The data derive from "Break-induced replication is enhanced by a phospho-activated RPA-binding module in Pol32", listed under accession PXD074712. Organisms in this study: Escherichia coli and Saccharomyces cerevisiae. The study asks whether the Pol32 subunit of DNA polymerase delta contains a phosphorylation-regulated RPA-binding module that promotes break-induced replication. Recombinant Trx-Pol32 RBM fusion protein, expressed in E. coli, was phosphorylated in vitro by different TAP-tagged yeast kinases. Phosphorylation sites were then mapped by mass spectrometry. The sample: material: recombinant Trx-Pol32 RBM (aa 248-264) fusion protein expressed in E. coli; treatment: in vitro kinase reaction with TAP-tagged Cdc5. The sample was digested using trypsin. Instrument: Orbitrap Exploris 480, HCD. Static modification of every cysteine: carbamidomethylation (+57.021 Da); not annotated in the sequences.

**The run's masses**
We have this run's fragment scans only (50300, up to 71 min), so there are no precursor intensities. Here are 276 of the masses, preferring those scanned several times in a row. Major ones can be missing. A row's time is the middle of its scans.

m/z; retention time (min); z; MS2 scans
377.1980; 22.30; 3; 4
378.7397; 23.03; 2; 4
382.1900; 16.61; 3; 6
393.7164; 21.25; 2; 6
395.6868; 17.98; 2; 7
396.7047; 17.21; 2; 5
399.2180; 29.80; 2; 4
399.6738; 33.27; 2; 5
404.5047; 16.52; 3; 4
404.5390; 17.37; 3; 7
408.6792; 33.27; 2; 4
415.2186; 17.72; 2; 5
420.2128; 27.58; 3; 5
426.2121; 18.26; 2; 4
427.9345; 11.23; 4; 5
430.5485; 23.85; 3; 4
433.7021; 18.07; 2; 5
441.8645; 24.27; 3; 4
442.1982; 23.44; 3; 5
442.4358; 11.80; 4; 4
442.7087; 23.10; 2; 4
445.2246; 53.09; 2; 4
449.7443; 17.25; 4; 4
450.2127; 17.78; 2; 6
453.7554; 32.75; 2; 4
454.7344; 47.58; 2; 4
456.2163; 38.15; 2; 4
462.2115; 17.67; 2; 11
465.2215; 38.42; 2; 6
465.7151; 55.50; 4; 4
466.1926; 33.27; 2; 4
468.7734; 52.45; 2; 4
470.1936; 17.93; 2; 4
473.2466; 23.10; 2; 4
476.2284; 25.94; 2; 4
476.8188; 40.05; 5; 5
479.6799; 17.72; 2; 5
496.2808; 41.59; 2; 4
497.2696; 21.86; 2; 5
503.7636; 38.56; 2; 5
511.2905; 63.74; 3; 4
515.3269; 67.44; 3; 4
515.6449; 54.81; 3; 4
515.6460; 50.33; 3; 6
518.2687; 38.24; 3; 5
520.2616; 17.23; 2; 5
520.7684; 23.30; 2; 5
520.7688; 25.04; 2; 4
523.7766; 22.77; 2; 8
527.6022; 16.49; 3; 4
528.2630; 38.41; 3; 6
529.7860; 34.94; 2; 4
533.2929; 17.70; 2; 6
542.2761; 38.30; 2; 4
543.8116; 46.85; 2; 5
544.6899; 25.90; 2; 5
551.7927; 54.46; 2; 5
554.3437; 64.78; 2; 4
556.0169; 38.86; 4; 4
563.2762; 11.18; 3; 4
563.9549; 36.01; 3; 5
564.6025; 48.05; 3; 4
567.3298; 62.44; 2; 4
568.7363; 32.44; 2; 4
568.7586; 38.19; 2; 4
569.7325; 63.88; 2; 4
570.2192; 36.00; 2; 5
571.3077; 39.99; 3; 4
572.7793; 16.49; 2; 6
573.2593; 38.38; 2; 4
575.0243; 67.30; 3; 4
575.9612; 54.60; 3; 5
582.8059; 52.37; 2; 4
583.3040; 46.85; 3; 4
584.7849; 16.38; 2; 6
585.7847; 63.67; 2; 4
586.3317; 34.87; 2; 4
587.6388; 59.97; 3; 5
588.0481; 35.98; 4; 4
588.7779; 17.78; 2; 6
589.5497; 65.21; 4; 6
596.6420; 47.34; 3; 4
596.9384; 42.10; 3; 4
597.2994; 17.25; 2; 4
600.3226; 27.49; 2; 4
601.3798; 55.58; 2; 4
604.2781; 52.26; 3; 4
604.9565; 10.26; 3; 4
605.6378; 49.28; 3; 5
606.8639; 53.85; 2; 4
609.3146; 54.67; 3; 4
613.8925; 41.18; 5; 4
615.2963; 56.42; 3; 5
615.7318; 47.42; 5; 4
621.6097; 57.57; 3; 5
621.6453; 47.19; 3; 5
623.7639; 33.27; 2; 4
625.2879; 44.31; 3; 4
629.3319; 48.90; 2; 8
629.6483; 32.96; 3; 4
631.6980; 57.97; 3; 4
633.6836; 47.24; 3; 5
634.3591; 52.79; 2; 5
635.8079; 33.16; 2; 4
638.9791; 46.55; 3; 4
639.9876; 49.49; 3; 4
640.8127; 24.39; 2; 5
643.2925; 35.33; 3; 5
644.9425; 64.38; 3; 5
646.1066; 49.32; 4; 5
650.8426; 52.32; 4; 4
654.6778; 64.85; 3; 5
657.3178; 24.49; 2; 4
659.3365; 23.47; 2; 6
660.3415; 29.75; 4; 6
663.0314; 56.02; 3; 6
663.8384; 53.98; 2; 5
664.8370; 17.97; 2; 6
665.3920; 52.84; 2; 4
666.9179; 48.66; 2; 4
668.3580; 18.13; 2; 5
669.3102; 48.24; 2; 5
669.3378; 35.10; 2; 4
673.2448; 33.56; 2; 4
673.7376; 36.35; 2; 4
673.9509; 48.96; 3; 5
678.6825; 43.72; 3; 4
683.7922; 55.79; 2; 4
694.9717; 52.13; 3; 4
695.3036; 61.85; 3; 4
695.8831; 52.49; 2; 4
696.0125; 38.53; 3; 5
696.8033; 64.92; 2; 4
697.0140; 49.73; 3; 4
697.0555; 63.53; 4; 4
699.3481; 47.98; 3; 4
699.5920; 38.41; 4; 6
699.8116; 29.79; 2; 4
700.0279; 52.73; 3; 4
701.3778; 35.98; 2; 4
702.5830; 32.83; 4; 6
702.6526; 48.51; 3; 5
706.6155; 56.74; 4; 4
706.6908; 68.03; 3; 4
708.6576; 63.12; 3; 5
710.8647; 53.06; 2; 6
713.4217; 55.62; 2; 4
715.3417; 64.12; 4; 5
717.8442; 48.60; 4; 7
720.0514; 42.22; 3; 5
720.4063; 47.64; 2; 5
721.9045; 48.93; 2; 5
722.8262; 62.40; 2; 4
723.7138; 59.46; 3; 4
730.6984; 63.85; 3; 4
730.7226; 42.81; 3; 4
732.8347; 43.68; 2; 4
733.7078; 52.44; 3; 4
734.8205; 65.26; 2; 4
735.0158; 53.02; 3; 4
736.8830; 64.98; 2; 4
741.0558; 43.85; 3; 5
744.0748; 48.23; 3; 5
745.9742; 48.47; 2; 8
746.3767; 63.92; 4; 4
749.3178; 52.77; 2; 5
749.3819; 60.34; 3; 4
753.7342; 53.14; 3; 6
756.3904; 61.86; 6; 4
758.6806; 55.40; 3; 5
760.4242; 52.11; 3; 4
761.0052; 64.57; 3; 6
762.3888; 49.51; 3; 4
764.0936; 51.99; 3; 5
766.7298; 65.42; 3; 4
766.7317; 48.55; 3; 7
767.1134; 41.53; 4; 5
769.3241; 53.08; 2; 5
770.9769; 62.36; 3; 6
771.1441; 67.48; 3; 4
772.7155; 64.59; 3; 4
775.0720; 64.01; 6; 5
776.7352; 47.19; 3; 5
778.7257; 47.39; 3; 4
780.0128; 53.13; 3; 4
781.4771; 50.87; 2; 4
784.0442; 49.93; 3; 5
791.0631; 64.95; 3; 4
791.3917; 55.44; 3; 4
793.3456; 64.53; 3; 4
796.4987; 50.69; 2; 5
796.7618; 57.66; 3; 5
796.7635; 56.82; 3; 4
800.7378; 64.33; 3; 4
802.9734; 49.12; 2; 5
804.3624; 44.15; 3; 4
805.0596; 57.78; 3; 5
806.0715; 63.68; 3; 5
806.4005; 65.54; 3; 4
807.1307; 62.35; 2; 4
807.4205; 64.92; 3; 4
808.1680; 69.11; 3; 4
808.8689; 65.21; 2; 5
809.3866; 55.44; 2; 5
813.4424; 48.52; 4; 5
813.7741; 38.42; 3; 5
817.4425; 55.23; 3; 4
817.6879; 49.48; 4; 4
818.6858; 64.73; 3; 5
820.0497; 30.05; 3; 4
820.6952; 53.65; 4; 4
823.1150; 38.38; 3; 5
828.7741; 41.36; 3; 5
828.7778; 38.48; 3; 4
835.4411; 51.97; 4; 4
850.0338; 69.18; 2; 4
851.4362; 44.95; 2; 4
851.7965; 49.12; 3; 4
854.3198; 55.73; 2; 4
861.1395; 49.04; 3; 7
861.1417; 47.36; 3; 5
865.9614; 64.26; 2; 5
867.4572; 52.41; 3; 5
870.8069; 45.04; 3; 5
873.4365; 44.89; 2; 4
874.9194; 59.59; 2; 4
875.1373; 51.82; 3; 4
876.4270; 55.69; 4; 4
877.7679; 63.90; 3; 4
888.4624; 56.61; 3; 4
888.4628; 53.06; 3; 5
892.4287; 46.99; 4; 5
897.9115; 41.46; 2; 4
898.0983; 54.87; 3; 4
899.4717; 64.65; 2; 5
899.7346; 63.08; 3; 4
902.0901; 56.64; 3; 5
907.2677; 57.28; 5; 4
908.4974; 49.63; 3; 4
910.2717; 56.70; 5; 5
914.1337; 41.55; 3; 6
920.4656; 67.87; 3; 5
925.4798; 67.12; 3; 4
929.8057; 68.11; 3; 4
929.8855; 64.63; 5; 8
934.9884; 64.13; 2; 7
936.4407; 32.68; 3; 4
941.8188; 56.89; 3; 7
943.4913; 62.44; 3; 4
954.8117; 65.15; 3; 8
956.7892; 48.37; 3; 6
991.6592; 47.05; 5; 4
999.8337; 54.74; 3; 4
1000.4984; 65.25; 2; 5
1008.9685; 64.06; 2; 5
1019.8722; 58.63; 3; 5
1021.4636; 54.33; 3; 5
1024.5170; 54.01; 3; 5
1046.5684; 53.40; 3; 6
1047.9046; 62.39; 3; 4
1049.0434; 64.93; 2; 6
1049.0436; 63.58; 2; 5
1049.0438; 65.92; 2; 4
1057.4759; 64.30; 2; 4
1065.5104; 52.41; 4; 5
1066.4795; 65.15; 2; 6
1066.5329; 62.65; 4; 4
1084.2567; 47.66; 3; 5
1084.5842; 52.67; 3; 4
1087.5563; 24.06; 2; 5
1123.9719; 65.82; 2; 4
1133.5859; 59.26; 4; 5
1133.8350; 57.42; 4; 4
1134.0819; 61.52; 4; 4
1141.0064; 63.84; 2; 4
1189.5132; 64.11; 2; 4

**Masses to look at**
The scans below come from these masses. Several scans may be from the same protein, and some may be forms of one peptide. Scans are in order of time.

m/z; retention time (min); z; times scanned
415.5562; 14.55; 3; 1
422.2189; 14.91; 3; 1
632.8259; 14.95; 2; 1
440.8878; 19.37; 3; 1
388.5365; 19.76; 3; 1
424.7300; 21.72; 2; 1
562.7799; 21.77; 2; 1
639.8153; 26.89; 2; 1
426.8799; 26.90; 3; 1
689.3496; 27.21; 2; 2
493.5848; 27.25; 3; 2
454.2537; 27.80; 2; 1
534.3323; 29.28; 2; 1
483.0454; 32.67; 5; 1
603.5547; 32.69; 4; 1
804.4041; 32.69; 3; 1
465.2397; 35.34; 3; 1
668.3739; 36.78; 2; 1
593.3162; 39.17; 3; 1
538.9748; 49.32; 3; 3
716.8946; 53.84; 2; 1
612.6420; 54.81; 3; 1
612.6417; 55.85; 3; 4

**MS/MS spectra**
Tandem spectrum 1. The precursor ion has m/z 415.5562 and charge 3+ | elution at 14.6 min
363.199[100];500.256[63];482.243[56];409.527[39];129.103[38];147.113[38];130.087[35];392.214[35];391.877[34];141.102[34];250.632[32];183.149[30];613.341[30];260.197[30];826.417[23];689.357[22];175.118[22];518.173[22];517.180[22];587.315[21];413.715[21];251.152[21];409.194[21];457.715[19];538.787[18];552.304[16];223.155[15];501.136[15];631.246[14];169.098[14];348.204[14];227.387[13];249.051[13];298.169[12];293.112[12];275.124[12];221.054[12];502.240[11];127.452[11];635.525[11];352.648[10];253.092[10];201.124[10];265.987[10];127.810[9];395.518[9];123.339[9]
Best match: APIHHHYELK (confidence 99%)
From: Phospho-N-acetylmuramoyl-pentapeptide-transferase (mraY, P64258)
Ions assigned: 129.103 -> y1-H2O | 130.087 -> y1-NH3 | 141.102 -> a2 | 147.113 -> y1 | 169.098 -> b2 | 260.197 -> y2 | 348.204 -> int(PIH) | 391.877 -> y9 3+ | 392.214 -> y9 3+ isotope | 413.715 -> y6 2+ | 482.243 -> y7 2+ | 538.787 -> y8 2+ | 552.304 -> y4 | 587.315 -> y9 2+ | 689.357 -> y5 | 826.417 -> y6

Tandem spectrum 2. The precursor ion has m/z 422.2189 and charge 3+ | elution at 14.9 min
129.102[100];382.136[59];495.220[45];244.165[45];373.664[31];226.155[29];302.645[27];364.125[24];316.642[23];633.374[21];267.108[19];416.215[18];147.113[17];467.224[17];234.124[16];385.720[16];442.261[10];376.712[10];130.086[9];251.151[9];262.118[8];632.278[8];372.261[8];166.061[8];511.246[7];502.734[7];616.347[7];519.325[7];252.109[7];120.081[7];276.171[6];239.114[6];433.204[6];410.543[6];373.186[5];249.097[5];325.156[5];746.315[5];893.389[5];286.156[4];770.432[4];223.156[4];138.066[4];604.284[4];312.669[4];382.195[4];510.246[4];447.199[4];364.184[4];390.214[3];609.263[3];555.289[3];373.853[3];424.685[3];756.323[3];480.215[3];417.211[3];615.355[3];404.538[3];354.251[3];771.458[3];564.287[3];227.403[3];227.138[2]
Best match: HEDIHNFKPK (confidence 99%)
From: Asparagine synthetase [glutamine-hydrolyzing] 2 (ASN2, P49090, Saccharomyces cerevisiae)
Ions assigned: 120.081 -> imm(F) | 129.102 -> y1-H2O | 130.086 -> y1-NH3 | 147.113 -> y1 | 223.156 -> int(IH-CO) | 226.155 -> y2-H2O | 227.138 -> y2-NH3 | 234.124 -> int(NF-CO) | 239.114 -> a2 | 244.165 -> y2 | 249.097 -> b2-H2O | 251.151 -> int(IH) | 252.109 -> int(HN) | 262.118 -> int(NF) | 267.108 -> b2 | 276.171 -> int(FK) | 316.642 -> b5 2+ | 354.251 -> y3-H2O | 364.125 -> b3-H2O | 372.261 -> y3 | 373.664 -> b6 2+ | 382.136 -> b3 | 385.720 -> y6 2+ | 390.214 -> int(NFK) | 416.215 -> p-H2O 3+ | 442.261 -> y7 2+ | 447.199 -> b7 2+ | 467.224 -> a4 | 495.220 -> b4 | 502.734 -> b8-NH3 2+ | 511.246 -> b8 2+ | 519.325 -> y4 | 555.289 -> y9-H2O 2+ | 604.284 -> a5 | 616.347 -> y5-NH3 | 632.278 -> b5 | 633.374 -> y5 | 746.315 -> b6 | 770.432 -> y6 | 893.389 -> b7

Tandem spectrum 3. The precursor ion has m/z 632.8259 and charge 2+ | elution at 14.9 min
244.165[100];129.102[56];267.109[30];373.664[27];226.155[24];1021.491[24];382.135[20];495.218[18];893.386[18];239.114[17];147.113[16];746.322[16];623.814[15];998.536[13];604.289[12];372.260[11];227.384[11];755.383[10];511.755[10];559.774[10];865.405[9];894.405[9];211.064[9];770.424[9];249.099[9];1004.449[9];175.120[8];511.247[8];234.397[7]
Same neutral mass as scan 2, in a different charge state and at about the same time. Recurring here: scan 2's b6, b6 2+, b7, b8 2+, y1, y2, y3 and y6.
Best match: HEDIHNFKPK (confidence 99%)
From: Asparagine synthetase [glutamine-hydrolyzing] 2 (ASN2, P49090, Saccharomyces cerevisiae)
Ions assigned: 129.102 -> y1-H2O | 147.113 -> y1 | 226.155 -> y2-H2O | 239.114 -> a2 | 244.165 -> y2 | 249.099 -> b2-H2O | 267.109 -> b2 | 372.260 -> y3 | 373.664 -> b6 2+ | 382.135 -> b3 | 495.218 -> b4 | 511.247 -> b8 2+ | 559.774 -> b9 2+ | 623.814 -> p-H2O 2+ | 746.322 -> b6 | 770.424 -> y6 | 893.386 -> b7 | 998.536 -> y8 | 1004.449 -> b8-NH3 | 1021.491 -> b8

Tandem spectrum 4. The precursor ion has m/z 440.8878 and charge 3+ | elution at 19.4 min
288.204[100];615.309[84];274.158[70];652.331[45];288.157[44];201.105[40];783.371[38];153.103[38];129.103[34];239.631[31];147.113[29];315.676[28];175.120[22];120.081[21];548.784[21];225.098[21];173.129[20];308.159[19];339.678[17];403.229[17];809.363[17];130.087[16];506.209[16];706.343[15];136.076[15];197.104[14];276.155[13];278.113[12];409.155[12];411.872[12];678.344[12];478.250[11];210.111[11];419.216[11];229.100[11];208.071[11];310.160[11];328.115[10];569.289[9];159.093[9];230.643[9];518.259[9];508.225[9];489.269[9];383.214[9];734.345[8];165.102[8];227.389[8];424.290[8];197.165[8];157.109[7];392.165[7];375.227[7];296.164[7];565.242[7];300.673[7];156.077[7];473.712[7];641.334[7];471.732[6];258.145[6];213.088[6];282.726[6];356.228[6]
Best match: SHRPPMPDDLR (confidence 99%)
From: DNA polymerase I (polA, P00582)
Ions assigned: 157.109 -> y1-H2O | 175.120 -> y1 | 197.104 -> a2 | 225.098 -> b2 | 239.631 -> b4 2+ | 288.157 -> b5 2+ | 288.204 -> y2 | 308.159 -> y5 2+ | 328.115 -> int(PDD) | 403.229 -> y3 | 478.250 -> b4 | 508.225 -> b9-H2O 2+ | 518.259 -> y4 | 548.784 -> y9 2+ | 615.309 -> y5 | 706.343 -> b6

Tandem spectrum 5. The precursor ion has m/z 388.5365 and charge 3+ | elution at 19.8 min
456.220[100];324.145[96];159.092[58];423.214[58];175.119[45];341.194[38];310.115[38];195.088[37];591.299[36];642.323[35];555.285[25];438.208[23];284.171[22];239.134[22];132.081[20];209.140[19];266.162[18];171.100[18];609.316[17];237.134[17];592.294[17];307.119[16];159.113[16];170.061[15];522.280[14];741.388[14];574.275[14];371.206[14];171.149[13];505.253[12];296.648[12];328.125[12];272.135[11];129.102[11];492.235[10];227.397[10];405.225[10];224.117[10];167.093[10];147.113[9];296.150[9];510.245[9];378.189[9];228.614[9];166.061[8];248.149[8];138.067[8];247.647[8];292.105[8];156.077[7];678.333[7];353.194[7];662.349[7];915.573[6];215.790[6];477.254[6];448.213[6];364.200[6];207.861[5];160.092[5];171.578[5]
Best match: WHVVSVDGHK (confidence 99%)
From: Protein YobA (yobA, P0AA57)
Ions assigned: 129.102 -> y1-H2O | 147.113 -> y1 | 159.092 -> imm(W) | 167.093 -> int(GH-CO) | 171.100 -> y3 2+ | 195.088 -> int(GH) | 209.140 -> int(HV-CO) | 228.614 -> y4 2+ | 237.134 -> int(HV) | 266.162 -> y2-H2O | 284.171 -> y2 | 296.150 -> a2 | 310.115 -> int(DGH) | 324.145 -> b2 | 341.194 -> y3 | 423.214 -> b3 | 438.208 -> y4-H2O | 456.220 -> y4 | 522.280 -> b4 | 555.285 -> y5 | 591.299 -> b5-H2O | 609.316 -> b5 | 642.323 -> y6 | 741.388 -> y7

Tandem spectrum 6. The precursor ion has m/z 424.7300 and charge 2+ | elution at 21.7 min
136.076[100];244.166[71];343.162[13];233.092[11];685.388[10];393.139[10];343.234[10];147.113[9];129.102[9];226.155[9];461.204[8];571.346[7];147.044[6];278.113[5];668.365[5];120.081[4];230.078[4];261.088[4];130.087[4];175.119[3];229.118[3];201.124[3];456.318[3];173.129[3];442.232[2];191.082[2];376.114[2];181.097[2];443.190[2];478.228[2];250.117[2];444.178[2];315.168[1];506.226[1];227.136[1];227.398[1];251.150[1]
Best match: YNDIVPK (confidence 99%)
From: Peptidyl-prolyl cis-trans isomerase (CPR1, P14832, Saccharomyces cerevisiae) (or a close relative)
Ions assigned: 129.102 -> y1-H2O | 130.087 -> y1-NH3 | 136.076 -> imm(Y) | 147.113 -> y1 | 201.124 -> int(DI-CO) | 226.155 -> y2-H2O | 227.136 -> y2-NH3 | 229.118 -> int(DI) | 230.078 -> int(ND) | 244.166 -> y2 | 250.117 -> a2 | 261.088 -> b2-NH3 | 278.113 -> b2 | 343.162 -> int(NDI) | 343.234 -> y3 | 376.114 -> b3-NH3 | 393.139 -> b3 | 442.232 -> int(NDIV) | 456.318 -> y4 | 478.228 -> a4 | 506.226 -> b4 | 571.346 -> y5 | 668.365 -> y6-NH3 | 685.388 -> y6

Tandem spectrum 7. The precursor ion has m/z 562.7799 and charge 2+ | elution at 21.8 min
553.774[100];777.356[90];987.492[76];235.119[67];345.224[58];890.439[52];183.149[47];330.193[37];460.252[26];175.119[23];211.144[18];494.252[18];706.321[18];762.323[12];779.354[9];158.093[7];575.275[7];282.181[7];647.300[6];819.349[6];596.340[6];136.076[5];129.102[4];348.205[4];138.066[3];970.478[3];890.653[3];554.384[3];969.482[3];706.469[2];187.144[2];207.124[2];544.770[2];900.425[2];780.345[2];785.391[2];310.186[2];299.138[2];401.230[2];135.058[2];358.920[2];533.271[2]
Best match: HPIAMDDGLR (confidence 99%)
From: Elongation factor Tu (tufA, P0A6N3)
Ions assigned: 158.093 -> y1-NH3 | 175.119 -> y1 | 183.149 -> int(PI-CO) | 207.124 -> a2 | 211.144 -> int(PI) | 235.119 -> b2 | 282.181 -> int(PIA) | 330.193 -> b3-H2O | 345.224 -> y3 | 348.205 -> b3 | 401.230 -> b4-H2O | 460.252 -> y4 | 494.252 -> y9 2+ | 553.774 -> p-H2O 2+ | 575.275 -> y5 | 647.300 -> b6-H2O | 706.321 -> y6 | 762.323 -> b7-H2O | 777.356 -> y7 | 819.349 -> b8-H2O | 890.439 -> y8 | 969.482 -> y9-H2O | 987.492 -> y9

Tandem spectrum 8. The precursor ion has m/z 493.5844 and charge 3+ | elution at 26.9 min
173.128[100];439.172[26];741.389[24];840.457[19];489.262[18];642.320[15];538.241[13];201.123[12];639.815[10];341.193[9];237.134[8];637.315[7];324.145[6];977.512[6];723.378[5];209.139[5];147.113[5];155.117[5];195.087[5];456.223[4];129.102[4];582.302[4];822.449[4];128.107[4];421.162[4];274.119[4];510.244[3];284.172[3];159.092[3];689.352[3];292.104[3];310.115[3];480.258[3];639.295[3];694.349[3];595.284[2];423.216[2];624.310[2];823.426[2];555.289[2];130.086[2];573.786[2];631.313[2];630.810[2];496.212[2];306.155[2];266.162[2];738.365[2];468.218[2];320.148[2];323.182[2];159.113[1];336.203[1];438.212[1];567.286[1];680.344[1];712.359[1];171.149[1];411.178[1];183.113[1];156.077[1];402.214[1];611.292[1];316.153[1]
Against scan 5, the neutral mass is about 315.14 Da heavier. Recurring here: scan 5's y1, y2, y3, y4, y5, y6 and y7. Moved by the same mass: scan 5's b2 to 639.295 (b5 here), b3 to 738.365 (b6 here).
Best match: TVDWHVVSVDGHK (confidence 99%)
From: Protein YobA (yobA, P0AA57)
Ions assigned: 129.102 -> y1-H2O | 130.086 -> y1-NH3 | 147.113 -> y1 | 159.092 -> imm(W) | 173.128 -> a2 | 183.113 -> b2-H2O | 195.087 -> int(GH) | 201.123 -> b2 | 209.139 -> int(HV-CO) | 237.134 -> int(HV) | 266.162 -> y2-H2O | 284.172 -> y2 | 310.115 -> int(DGH) | 316.153 -> b3 | 320.148 -> b5 2+ | 323.182 -> y3-H2O | 324.145 -> int(WH) | 336.203 -> int(HVV) | 341.193 -> y3 | 423.216 -> int(WHV) | 438.212 -> y4-H2O | 439.172 -> int(DWH) | 456.223 -> y4 | 480.258 -> y9-H2O 2+ | 489.262 -> y9 2+ | 538.241 -> int(VDWH) | 555.289 -> y5 | 573.786 -> y10-NH3 2+ | 582.302 -> y10 2+ | 611.292 -> a5 | 624.310 -> y6-H2O | 630.810 -> y11-H2O 2+ | 631.313 -> y11-H2O 2+ isotope | 639.295 -> b5 | 639.815 -> y11 2+ | 642.320 -> y6 | 680.344 -> y12-H2O 2+ | 689.352 -> y12 2+ | 723.378 -> y7-H2O | 738.365 -> b6 | 741.389 -> y7 | 822.449 -> y8-H2O | 823.426 -> y8-NH3 | 840.457 -> y8 | 977.512 -> y9

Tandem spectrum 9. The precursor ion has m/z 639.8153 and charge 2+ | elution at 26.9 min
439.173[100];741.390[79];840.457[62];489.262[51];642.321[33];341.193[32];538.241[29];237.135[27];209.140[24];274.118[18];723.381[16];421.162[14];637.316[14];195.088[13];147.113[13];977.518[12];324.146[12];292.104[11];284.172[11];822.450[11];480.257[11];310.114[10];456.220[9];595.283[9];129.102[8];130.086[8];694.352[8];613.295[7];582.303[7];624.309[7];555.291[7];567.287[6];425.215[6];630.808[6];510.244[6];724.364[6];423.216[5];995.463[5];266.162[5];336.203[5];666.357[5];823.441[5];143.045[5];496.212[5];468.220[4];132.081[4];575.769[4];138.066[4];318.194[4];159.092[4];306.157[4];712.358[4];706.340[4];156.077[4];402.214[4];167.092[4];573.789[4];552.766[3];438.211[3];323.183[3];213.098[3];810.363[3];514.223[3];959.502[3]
Compared with scan 5, this peptide measures about 115.03 Da heavier. Shared peaks include scan 5's y1, y2, y3, y4, y5, y6 and y7. Shifted by that mass: that scan's b2 to 439.173 (b3 here), b3 to 538.241 (b4 here), b4 to 637.316 (b5 here).
Best match: DWHVVSVDGHK (confidence 99%)
From: Protein YobA (yobA, P0AA57)
Ions assigned: 129.102 -> y1-H2O | 130.086 -> y1-NH3 | 147.113 -> y1 | 159.092 -> imm(W) | 167.092 -> int(GH-CO) | 195.088 -> int(GH) | 209.140 -> int(HV-CO) | 237.135 -> int(HV) | 266.162 -> y2-H2O | 274.118 -> a2 | 284.172 -> y2 | 310.114 -> int(DGH) | 323.183 -> y3-H2O | 324.146 -> int(WH) | 336.203 -> int(HVV) | 341.193 -> y3 | 421.162 -> b3-H2O | 423.216 -> int(WHV) | 438.211 -> y4-H2O | 439.173 -> b3 | 456.220 -> y4 | 480.257 -> y9-H2O 2+ | 489.262 -> y9 2+ | 510.244 -> a4 | 538.241 -> b4 | 555.291 -> y5 | 573.789 -> y10-NH3 2+ | 582.303 -> y10 2+ | 624.309 -> y6-H2O | 630.808 -> p-H2O 2+ | 637.316 -> b5 | 642.321 -> y6 | 723.381 -> y7-H2O | 724.364 -> y7-NH3 | 741.390 -> y7 | 822.450 -> y8-H2O | 840.457 -> y8 | 959.502 -> y9-H2O | 977.518 -> y9 | 995.463 -> b9

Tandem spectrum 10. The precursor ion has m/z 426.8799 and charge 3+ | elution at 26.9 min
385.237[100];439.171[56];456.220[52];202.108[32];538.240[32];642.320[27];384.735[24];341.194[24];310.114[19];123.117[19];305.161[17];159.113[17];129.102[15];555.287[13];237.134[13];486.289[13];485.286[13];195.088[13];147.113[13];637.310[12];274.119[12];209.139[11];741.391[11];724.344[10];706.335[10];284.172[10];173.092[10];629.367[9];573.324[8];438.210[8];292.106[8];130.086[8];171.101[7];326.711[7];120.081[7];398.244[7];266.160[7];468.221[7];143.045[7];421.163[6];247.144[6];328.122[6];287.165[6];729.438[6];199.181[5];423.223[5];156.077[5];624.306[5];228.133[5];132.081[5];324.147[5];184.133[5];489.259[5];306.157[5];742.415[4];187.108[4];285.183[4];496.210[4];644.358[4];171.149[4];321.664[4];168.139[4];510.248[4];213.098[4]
Same neutral mass as scan 9, at another charge and at about the same time. The peaks in common include that scan's y1, y2, y3, y4, y5, y6, y7 and y9 2+.
Best match: DWHVVSVDGHK (confidence 99%)
From: Protein YobA (yobA, P0AA57)
Ions assigned: 129.102 -> y1-H2O | 130.086 -> y1-NH3 | 147.113 -> y1 | 159.113 -> int(VS-CO) | 171.101 -> y3 2+ | 187.108 -> int(VS) | 195.088 -> int(GH) | 209.139 -> int(HV-CO) | 237.134 -> int(HV) | 266.160 -> y2-H2O | 274.119 -> a2 | 284.172 -> y2 | 310.114 -> int(DGH) | 321.664 -> y6 2+ | 324.147 -> int(WH) | 341.194 -> y3 | 421.163 -> b3-H2O | 438.210 -> y4-H2O | 439.171 -> b3 | 456.220 -> y4 | 489.259 -> y9 2+ | 510.248 -> a4 | 538.240 -> b4 | 555.287 -> y5 | 624.306 -> y6-H2O | 637.310 -> b5 | 642.320 -> y6 | 706.335 -> b6-H2O | 724.344 -> b6 | 741.391 -> y7

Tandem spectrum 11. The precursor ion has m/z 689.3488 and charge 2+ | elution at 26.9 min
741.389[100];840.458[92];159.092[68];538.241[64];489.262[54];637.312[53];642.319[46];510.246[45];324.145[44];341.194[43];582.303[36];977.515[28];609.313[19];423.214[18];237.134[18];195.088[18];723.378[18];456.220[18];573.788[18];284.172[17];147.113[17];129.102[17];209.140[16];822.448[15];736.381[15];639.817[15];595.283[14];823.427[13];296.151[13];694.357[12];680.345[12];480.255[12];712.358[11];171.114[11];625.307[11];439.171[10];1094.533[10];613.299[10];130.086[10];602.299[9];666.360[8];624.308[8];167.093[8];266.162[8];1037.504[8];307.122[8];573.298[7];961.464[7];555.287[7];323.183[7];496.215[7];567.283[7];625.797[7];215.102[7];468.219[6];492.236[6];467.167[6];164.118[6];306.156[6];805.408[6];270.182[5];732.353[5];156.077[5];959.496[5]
Compared with scan 10, this peptide measures about 99.07 Da heavier. The peaks in common include that scan's y1, y2, y3, y4, y5, y6, y7 and y9 2+. Moved by the same mass: that scan's b3 to 538.241 (b4 here), b4 to 637.312 (b5 here), b5 to 736.381 (b6 here).
Best match: VDWHVVSVDGHK (confidence 99%)
From: Protein YobA (yobA, P0AA57)
Ions assigned: 129.102 -> y1-H2O | 130.086 -> y1-NH3 | 147.113 -> y1 | 159.092 -> imm(W) | 167.093 -> int(GH-CO) | 195.088 -> int(GH) | 209.140 -> int(HV-CO) | 215.102 -> b2 | 237.134 -> int(HV) | 266.162 -> y2-H2O | 284.172 -> y2 | 296.151 -> int(WH-CO) | 323.183 -> y3-H2O | 324.145 -> int(WH) | 341.194 -> y3 | 423.214 -> int(WHV) | 439.171 -> int(DWH) | 456.220 -> y4 | 480.255 -> y9-H2O 2+ | 489.262 -> y9 2+ | 510.246 -> b9-H2O 2+ | 538.241 -> b4 | 555.287 -> y5 | 573.298 -> y10-H2O 2+ | 573.788 -> y10-NH3 2+ | 582.303 -> y10 2+ | 609.313 -> a5 | 624.308 -> y6-H2O | 637.312 -> b5 | 639.817 -> y11 2+ | 642.319 -> y6 | 680.345 -> p-H2O 2+ | 723.378 -> y7-H2O | 736.381 -> b6 | 741.389 -> y7 | 805.408 -> b7-H2O | 822.448 -> y8-H2O | 823.427 -> y8-NH3 | 840.458 -> y8 | 959.496 -> y9-H2O | 977.515 -> y9 | 1037.504 -> b9 | 1094.533 -> b10

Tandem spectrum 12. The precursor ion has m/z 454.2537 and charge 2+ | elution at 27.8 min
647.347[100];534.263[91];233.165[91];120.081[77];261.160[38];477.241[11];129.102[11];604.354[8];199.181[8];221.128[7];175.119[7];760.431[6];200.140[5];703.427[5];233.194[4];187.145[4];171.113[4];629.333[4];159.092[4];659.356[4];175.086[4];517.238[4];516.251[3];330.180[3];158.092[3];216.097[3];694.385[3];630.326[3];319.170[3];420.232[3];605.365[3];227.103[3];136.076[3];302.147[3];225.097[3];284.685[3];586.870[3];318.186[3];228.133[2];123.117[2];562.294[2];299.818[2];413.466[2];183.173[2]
Best match: FLIGGTSGR (confidence 99%)
From: Pyruvate dehydrogenase E1 component (aceE, P0AFG9)
Ions assigned: 120.081 -> imm(F) | 158.092 -> y1-NH3 | 171.113 -> int(IG) | 175.119 -> y1 | 216.097 -> int(GGT) | 228.133 -> int(IGG) | 233.165 -> a2 | 261.160 -> b2 | 302.147 -> y3-NH3 | 319.170 -> y3 | 477.241 -> y5 | 516.251 -> y6-H2O | 517.238 -> y6-NH3 | 534.263 -> y6 | 629.333 -> y7-H2O | 630.326 -> y7-NH3 | 647.347 -> y7 | 760.431 -> y8

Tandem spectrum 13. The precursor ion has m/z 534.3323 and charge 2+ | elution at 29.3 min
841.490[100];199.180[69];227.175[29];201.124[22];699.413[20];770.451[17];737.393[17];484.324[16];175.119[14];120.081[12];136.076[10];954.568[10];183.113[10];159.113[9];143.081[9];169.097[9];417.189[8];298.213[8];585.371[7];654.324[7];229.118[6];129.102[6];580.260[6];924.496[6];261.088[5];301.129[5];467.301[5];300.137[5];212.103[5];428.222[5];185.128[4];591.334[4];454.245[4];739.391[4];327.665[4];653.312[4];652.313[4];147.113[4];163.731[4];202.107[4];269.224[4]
Best match: IIAANTPVLR (confidence 99%)
From: Large ribosomal subunit protein eL30 (RPL30, P14120, Saccharomyces cerevisiae)
Ions assigned: 143.081 -> int(AA) | 175.119 -> y1 | 185.128 -> int(IA) | 199.180 -> a2 | 227.175 -> b2 | 298.213 -> b3 | 467.301 -> y4-NH3 | 484.324 -> y4 | 585.371 -> y5 | 699.413 -> y6 | 770.451 -> y7 | 841.490 -> y8 | 954.568 -> y9

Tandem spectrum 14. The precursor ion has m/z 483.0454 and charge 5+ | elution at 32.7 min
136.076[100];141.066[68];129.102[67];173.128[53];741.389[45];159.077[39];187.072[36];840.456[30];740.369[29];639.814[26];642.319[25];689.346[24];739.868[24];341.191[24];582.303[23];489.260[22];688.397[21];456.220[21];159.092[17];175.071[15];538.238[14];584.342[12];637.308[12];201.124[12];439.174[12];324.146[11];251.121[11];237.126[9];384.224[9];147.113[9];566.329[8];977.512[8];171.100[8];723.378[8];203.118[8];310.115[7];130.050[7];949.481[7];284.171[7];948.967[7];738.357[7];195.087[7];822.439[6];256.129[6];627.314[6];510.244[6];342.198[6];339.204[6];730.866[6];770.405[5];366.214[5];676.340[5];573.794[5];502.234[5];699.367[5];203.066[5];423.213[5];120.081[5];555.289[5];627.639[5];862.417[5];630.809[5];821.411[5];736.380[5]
Relative to scan 8, this peptide measures about 932.46 Da heavier. Shared peaks include scan 8's y6, y7, y8, y9, y9 2+, y10 2+, y11 2+ and y12 2+.
Best match: ADSLKPGTYTVDWHVVSVDGHK (confidence 99%)
From: Protein YobA (yobA, P0AA57)
Ions assigned: 129.102 -> y1-H2O | 136.076 -> imm(Y) | 147.113 -> y1 | 159.077 -> a2 | 159.092 -> imm(W) | 171.100 -> y3 2+ | 173.128 -> int(SL-CO) | 175.071 -> int(DS-CO) | 187.072 -> b2 | 195.087 -> int(GH) | 201.124 -> int(SL) | 203.066 -> int(DS) | 256.129 -> int(PGT) | 284.171 -> y2 | 310.115 -> int(DGH) | 324.146 -> int(WH) | 341.191 -> y3 | 384.224 -> int(KPGT) | 423.213 -> int(WHV) | 439.174 -> int(DWH) | 456.220 -> y4 | 489.260 -> y9 2+ | 538.238 -> int(VDWH) | 555.289 -> y5 | 573.794 -> y10-NH3 2+ | 582.303 -> y10 2+ | 630.809 -> y11-H2O 2+ | 639.814 -> y11 2+ | 642.319 -> y6 | 689.346 -> y12 2+ | 723.378 -> y7-H2O | 730.866 -> y13-H2O 2+ | 739.868 -> y13 2+ | 740.369 -> y13 2+ isotope | 741.389 -> y7 | 770.405 -> b8 | 821.411 -> y14 2+ | 822.439 -> y8-H2O | 840.456 -> y8 | 948.967 -> y17 2+ | 977.512 -> y9

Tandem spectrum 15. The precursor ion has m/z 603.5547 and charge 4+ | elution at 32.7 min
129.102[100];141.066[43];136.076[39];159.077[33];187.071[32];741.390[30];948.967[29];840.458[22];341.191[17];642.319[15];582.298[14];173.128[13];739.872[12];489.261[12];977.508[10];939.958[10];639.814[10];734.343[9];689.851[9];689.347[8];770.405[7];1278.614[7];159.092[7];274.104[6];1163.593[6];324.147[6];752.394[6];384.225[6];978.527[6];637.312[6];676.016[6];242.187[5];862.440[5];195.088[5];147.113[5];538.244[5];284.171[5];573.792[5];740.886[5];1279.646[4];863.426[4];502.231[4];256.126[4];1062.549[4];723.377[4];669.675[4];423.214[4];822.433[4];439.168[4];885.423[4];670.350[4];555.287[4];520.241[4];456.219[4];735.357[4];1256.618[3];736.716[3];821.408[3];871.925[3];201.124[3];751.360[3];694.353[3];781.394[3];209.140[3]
Same neutral mass as scan 14, in a different charge state and at about the same time. Shared peaks include that scan's y9, y9 2+, y10 2+, y11 2+, y12 2+, y13 2+, y14 2+ and y17 2+.
Best match: ADSLKPGTYTVDWHVVSVDGHK (confidence 99%)
From: Protein YobA (yobA, P0AA57)
Ions assigned: 129.102 -> y1-H2O | 136.076 -> imm(Y) | 147.113 -> y1 | 159.077 -> a2 | 159.092 -> imm(W) | 173.128 -> int(SL-CO) | 187.071 -> b2 | 195.088 -> int(GH) | 201.124 -> int(SL) | 242.187 -> int(LK) | 274.104 -> b3 | 284.171 -> y2 | 324.147 -> int(WH) | 341.191 -> y3 | 384.225 -> int(KPGT) | 423.214 -> int(WHV) | 439.168 -> int(DWH) | 456.219 -> y4 | 489.261 -> y9 2+ | 502.231 -> int(TVDW) | 520.241 -> int(PGTYT) | 555.287 -> y5 | 573.792 -> y10-NH3 2+ | 582.298 -> y10 2+ | 639.814 -> y11 2+ | 642.319 -> y6 | 689.347 -> y12 2+ | 689.851 -> y12 2+ isotope | 723.377 -> y7-H2O | 739.872 -> y13 2+ | 741.390 -> y7 | 752.394 -> b8-H2O | 770.405 -> b8 | 821.408 -> y14 2+ | 822.433 -> y8-H2O | 840.458 -> y8 | 863.426 -> y15-NH3 2+ | 871.925 -> y15 2+ | 939.958 -> y17-H2O 2+ | 948.967 -> y17 2+ | 977.508 -> y9 | 1163.593 -> y10 | 1278.614 -> y11

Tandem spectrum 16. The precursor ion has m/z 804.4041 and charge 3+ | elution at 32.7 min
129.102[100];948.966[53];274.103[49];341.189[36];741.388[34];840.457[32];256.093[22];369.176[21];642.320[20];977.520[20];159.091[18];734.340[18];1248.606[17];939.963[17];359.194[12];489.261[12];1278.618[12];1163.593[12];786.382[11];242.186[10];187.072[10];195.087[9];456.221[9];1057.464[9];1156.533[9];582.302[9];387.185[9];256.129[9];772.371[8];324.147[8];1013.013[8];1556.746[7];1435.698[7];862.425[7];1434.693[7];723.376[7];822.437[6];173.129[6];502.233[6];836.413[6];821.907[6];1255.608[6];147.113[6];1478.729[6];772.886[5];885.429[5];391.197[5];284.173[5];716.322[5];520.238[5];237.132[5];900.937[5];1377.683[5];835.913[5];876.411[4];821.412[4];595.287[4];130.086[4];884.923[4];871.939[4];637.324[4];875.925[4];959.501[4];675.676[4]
Same neutral mass as scan 14, in a different charge state and at about the same time. The peaks in common include that scan's y6, y7, y8, y9, y9 2+, y10 2+, y14 2+ and y17 2+.
Best match: ADSLKPGTYTVDWHVVSVDGHK (confidence 99%)
From: Protein YobA (yobA, P0AA57)
Ions assigned: 129.102 -> y1-H2O | 130.086 -> y1-NH3 | 147.113 -> y1 | 159.091 -> imm(W) | 187.072 -> b2 | 195.087 -> int(GH) | 242.186 -> int(LK) | 256.093 -> b3-H2O | 256.129 -> int(PGT) | 274.103 -> b3 | 284.173 -> y2 | 324.147 -> int(WH) | 341.189 -> y3 | 359.194 -> a4 | 369.176 -> b4-H2O | 387.185 -> b4 | 456.221 -> y4 | 489.261 -> y9 2+ | 502.233 -> int(TVDW) | 520.238 -> int(PGTYT) | 582.302 -> y10 2+ | 642.320 -> y6 | 723.376 -> y7-H2O | 741.388 -> y7 | 786.382 -> b14 2+ | 821.412 -> y14 2+ | 821.907 -> y14 2+ isotope | 822.437 -> y8-H2O | 835.913 -> b15 2+ | 836.413 -> b15 2+ isotope | 840.457 -> y8 | 871.939 -> y15 2+ | 939.963 -> y17-H2O 2+ | 948.966 -> y17 2+ | 959.501 -> y9-H2O | 977.520 -> y9 | 1013.013 -> y18 2+ | 1163.593 -> y10 | 1248.606 -> b12 | 1278.618 -> y11 | 1377.683 -> y12 | 1434.693 -> b13 | 1435.698 -> b13 isotope | 1478.729 -> y13

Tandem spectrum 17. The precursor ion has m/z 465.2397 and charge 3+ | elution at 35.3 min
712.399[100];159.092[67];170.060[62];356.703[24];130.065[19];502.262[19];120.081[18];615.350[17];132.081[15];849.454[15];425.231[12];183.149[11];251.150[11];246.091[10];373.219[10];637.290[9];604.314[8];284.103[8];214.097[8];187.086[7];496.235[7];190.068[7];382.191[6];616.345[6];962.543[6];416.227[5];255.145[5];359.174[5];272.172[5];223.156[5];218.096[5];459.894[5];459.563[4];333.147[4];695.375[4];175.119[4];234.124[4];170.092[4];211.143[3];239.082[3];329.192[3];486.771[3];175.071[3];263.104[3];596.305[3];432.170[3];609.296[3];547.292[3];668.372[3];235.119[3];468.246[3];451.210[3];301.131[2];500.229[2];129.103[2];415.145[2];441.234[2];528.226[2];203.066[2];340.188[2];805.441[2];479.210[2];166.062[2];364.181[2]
Best match: WNMLHPLETPR (confidence 99%)
From: Pyruvate dehydrogenase E1 component (aceE, P0AFG9)
Ions assigned: 159.092 -> imm(W) | 175.119 -> y1 | 183.149 -> int(PL-CO) | 211.143 -> int(PL) | 218.096 -> int(NM-CO) | 223.156 -> int(LH-CO) | 235.119 -> int(HP) | 246.091 -> int(NM) | 251.150 -> int(LH) | 255.145 -> y2-NH3 | 272.172 -> y2 | 284.103 -> b2-NH3 | 301.131 -> b2 | 333.147 -> b5-NH3 2+ | 340.188 -> int(PLE) | 356.703 -> y6 2+ | 359.174 -> int(NML) | 373.219 -> y3 | 382.191 -> int(MLH) | 415.145 -> b3-NH3 | 416.227 -> y7-H2O 2+ | 425.231 -> y7 2+ | 432.170 -> b3 | 441.234 -> int(PLET) | 459.563 -> p-NH3 3+ | 459.894 -> p-NH3 3+ isotope | 496.235 -> int(NMLH) | 502.262 -> y4 | 528.226 -> b4-NH3 | 547.292 -> y9 2+ | 604.314 -> y10 2+ | 615.350 -> y5 | 695.375 -> y6-NH3 | 712.399 -> y6 | 849.454 -> y7 | 962.543 -> y8

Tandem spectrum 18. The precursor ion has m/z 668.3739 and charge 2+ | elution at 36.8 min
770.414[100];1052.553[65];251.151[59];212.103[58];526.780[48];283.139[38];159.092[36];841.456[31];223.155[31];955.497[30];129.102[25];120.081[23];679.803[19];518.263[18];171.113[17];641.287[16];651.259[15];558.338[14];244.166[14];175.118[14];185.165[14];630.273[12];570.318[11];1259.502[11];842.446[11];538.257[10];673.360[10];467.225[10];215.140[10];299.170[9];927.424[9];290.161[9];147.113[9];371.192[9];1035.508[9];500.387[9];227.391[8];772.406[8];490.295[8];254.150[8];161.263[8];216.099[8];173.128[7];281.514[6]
Best match: IGLPNAPDLQAAR (confidence 99%)
From: Asparagine synthetase [glutamine-hydrolyzing] 2 (ASN2, P49090, Saccharomyces cerevisiae) (or a close relative)
Ions assigned: 171.113 -> b2 | 175.118 -> y1 | 283.139 -> int(PNA) | 518.263 -> y10-NH3 2+ | 526.780 -> y10 2+ | 558.338 -> y5 | 673.360 -> y6 | 770.414 -> y7 | 841.456 -> y8 | 955.497 -> y9 | 1052.553 -> y10

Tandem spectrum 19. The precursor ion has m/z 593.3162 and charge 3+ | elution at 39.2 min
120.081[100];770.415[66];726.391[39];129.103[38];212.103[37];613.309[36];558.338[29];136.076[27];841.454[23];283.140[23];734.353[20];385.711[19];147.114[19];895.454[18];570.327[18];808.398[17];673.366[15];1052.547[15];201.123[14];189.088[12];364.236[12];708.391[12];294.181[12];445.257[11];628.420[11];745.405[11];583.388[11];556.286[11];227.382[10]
Against scan 18, the neutral mass is about 442.19 Da heavier. Shared peaks include that scan's y5, y6, y7, y8 and y10. Shifted by that mass: scan 18's b2 to 613.309 (b6 here).
Best match: HSFAIGLPNAPDLQAAR (confidence 99%)
From: Asparagine synthetase [glutamine-hydrolyzing] 2 (ASN2, P49090, Saccharomyces cerevisiae) (or a close relative)
Ions assigned: 120.081 -> imm(F) | 212.103 -> int(PN) | 283.140 -> int(PNA) | 385.711 -> y7 2+ | 445.257 -> y4 | 556.286 -> b5 | 558.338 -> y5 | 613.309 -> b6 | 673.366 -> y6 | 708.391 -> b7-H2O | 726.391 -> b7 | 770.415 -> y7 | 841.454 -> y8 | 1052.547 -> y10

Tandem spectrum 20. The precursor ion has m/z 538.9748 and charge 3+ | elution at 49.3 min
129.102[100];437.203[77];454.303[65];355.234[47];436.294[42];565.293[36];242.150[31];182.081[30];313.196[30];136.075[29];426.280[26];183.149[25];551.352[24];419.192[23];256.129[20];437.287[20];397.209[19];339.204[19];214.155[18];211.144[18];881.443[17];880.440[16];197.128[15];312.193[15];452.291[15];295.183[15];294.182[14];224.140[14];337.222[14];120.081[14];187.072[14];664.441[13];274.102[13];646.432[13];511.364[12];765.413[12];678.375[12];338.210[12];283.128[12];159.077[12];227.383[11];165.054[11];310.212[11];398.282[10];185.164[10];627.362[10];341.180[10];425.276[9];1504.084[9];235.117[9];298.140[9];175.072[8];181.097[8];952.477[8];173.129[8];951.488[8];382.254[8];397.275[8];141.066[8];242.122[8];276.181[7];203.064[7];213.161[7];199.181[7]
Best match: QLIVPLADSLKPGTY (confidence 99%)
From: Protein YobA (yobA, P0AA57)
Ions assigned: 136.075 -> imm(Y) | 141.066 -> int(GT-H2O) | 159.077 -> int(GT) | 175.072 -> int(DS-CO) | 182.081 -> y1 | 183.149 -> int(PL-CO) | 185.164 -> int(IV-CO) | 187.072 -> int(AD) | 197.128 -> int(VP) | 203.064 -> int(DS) | 211.144 -> int(PL) | 213.161 -> int(IV) | 214.155 -> a2 | 224.140 -> b2-H2O | 242.150 -> b2 | 256.129 -> int(PGT) | 274.102 -> int(ADS) | 283.128 -> y2 | 310.212 -> int(IVP) | 337.222 -> b3-H2O | 338.210 -> b3-NH3 | 355.234 -> b3 | 397.209 -> int(PLAD) | 419.192 -> y4-H2O | 436.294 -> b4-H2O | 437.203 -> y4 | 454.303 -> b4 | 551.352 -> b5 | 565.293 -> y5 | 646.432 -> b6-H2O | 664.441 -> b6 | 678.375 -> y6 | 765.413 -> y7 | 880.440 -> y8 | 881.443 -> y8 isotope

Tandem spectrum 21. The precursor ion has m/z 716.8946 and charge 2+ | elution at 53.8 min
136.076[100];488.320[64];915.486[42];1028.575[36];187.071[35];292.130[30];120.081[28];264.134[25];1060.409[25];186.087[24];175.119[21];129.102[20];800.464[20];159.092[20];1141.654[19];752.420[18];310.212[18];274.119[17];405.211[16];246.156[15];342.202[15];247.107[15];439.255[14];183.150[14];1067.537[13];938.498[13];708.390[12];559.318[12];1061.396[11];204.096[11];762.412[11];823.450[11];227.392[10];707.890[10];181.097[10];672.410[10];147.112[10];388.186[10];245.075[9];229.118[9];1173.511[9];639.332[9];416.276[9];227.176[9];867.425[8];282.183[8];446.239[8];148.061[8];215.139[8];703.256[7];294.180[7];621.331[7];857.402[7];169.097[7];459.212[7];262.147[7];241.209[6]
Best match: QYLIDQLLAEAR (confidence 99%)
From: Pyruvate dehydrogenase E1 component (aceE, P0AFG9)
Ions assigned: 136.076 -> imm(Y) | 175.119 -> y1 | 227.176 -> int(LI) | 229.118 -> int(ID) | 246.156 -> y2 | 264.134 -> a2 | 274.119 -> b2-H2O | 292.130 -> b2 | 342.202 -> int(LID) | 388.186 -> b3-NH3 | 405.211 -> b3 | 446.239 -> y4 | 559.318 -> y5 | 672.410 -> y6 | 707.890 -> p-H2O 2+ | 708.390 -> p-NH3 2+ | 800.464 -> y7 | 915.486 -> y8 | 1028.575 -> y9 | 1141.654 -> y10

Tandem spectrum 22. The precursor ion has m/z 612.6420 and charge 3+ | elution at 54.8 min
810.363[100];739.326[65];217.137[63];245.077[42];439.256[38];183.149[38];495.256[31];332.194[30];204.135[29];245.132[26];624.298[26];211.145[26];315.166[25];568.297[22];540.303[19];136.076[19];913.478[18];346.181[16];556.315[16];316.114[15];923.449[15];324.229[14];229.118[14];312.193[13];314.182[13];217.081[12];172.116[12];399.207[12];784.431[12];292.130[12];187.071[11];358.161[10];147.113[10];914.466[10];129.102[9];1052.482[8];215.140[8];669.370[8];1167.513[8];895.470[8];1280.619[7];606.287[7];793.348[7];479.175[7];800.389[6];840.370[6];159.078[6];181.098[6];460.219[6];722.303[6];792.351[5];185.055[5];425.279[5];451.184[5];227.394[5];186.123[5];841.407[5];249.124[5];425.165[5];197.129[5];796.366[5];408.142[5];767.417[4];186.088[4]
Best match: MITPILDEIADEYQGK (confidence 75%)
Ions assigned: 129.102 -> y1-H2O | 136.076 -> imm(Y) | 147.113 -> y1 | 159.078 -> int(AD-CO) | 183.149 -> int(PI-CO) | 186.088 -> int(QG) | 186.123 -> y2-H2O | 187.071 -> int(AD) | 197.129 -> int(IT-H2O) | 204.135 -> y2 | 211.145 -> int(PI) | 215.140 -> int(IT) | 217.081 -> int(DE-CO) | 217.137 -> a2 | 229.118 -> int(LD) | 245.077 -> int(DE) | 245.132 -> b2 | 292.130 -> int(YQ) | 312.193 -> int(ITP) | 314.182 -> y3-H2O | 315.166 -> y3-NH3 | 316.114 -> int(ADE) | 324.229 -> int(PIL) | 332.194 -> y3 | 346.181 -> b3 | 358.161 -> int(LDE) | 408.142 -> int(DEY) | 425.279 -> int(ITPI) | 439.256 -> int(PILD) | 479.175 -> int(ADEY) | 495.256 -> y4 | 556.315 -> b5 | 568.297 -> int(PILDE) | 606.287 -> y5-H2O | 624.298 -> y5 | 722.303 -> y6-NH3 | 739.326 -> y6 | 784.431 -> b7 | 792.351 -> y7-H2O | 793.348 -> y7-NH3 | 810.363 -> y7 | 895.470 -> b8-H2O | 913.478 -> b8 | 923.449 -> y8 | 1052.482 -> y9 | 1167.513 -> y10 | 1280.619 -> y11

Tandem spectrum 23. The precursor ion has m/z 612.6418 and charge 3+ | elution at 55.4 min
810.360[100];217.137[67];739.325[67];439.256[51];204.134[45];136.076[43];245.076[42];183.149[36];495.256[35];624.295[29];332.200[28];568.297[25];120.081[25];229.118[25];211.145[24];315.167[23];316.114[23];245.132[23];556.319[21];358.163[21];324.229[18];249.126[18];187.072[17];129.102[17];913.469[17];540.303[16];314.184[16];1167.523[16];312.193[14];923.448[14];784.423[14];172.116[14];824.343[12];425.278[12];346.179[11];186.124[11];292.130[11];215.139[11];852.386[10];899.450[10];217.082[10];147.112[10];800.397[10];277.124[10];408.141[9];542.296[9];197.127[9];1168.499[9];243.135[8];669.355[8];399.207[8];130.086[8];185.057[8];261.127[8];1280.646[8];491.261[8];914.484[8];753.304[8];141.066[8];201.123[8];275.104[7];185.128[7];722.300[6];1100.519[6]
Best match: MITPILDEIADEYQGK (confidence 75%)
Ions assigned: 129.102 -> y1-H2O | 130.086 -> y1-NH3 | 136.076 -> imm(Y) | 147.112 -> y1 | 183.149 -> int(PI-CO) | 185.128 -> int(IA) | 186.124 -> y2-H2O | 187.072 -> int(AD) | 197.127 -> int(IT-H2O) | 201.123 -> int(LD-CO) | 204.134 -> y2 | 211.145 -> int(PI) | 215.139 -> int(IT) | 217.082 -> int(DE-CO) | 217.137 -> a2 | 229.118 -> int(LD) | 243.135 -> int(EI) | 245.076 -> int(DE) | 245.132 -> b2 | 292.130 -> int(YQ) | 312.193 -> int(ITP) | 314.184 -> y3-H2O | 315.167 -> y3-NH3 | 316.114 -> int(ADE) | 324.229 -> int(PIL) | 346.179 -> b3 | 358.163 -> int(LDE) | 408.141 -> int(DEY) | 425.278 -> int(ITPI) | 439.256 -> int(PILD) | 495.256 -> y4 | 556.319 -> b5 | 568.297 -> int(PILDE) | 624.295 -> y5 | 722.300 -> y6-NH3 | 739.325 -> y6 | 784.423 -> b7 | 810.360 -> y7 | 913.469 -> b8 | 923.448 -> y8 | 1167.523 -> y10

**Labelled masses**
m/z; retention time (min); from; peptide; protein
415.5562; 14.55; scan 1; APIHHHYELK; mraY
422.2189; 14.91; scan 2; HEDIHNFKPK; ASN2
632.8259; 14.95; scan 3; HEDIHNFKPK; ASN2
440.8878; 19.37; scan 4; SHRPPMPDDLR; polA
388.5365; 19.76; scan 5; WHVVSVDGHK; yobA
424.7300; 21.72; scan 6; YNDIVPK; CPR1 (or a close relative)
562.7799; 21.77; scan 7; HPIAMDDGLR; tufA
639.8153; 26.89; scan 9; DWHVVSVDGHK; yobA
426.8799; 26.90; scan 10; DWHVVSVDGHK; yobA
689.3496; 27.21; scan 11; VDWHVVSVDGHK; yobA
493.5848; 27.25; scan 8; TVDWHVVSVDGHK; yobA
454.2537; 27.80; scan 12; FLIGGTSGR; aceE
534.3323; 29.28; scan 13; IIAANTPVLR; RPL30
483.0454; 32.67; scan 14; ADSLKPGTYTVDWHVVSVDGHK; yobA
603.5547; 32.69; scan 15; ADSLKPGTYTVDWHVVSVDGHK; yobA
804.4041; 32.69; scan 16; ADSLKPGTYTVDWHVVSVDGHK; yobA
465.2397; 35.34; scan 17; WNMLHPLETPR; aceE
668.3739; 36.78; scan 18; IGLPNAPDLQAAR; ASN2 (or a close relative)
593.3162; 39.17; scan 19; HSFAIGLPNAPDLQAAR; ASN2 (or a close relative)
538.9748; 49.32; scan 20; QLIVPLADSLKPGTY; yobA
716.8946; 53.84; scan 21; QYLIDQLLAEAR; aceE
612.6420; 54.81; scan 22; MITPILDEIADEYQGK (uncertain); -
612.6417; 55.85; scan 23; MITPILDEIADEYQGK (uncertain); -

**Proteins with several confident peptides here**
- Scans 2, 3, 18 and 19: 3 peptides of Asparagine synthetase [glutamine-hydrolyzing] 2 (ASN2, P49090, Saccharomyces cerevisiae). These scans cover residues 10-19 and 287-303 of its 572 residues. 2 of the peptides could also come from a close relative.
- Scans 5, 8, 9, 10, 11, 14, 15, 16 and 20: 6 peptides of Protein YobA (yobA, P0AA57). These scans cover residues 87-114 of its 124 residues.
- Scans 12, 17 and 21: 3 peptides of Pyruvate dehydrogenase E1 component (aceE, P0AFG9). These scans cover residues 34-45, 623-631 and 775-785 of its 887 residues.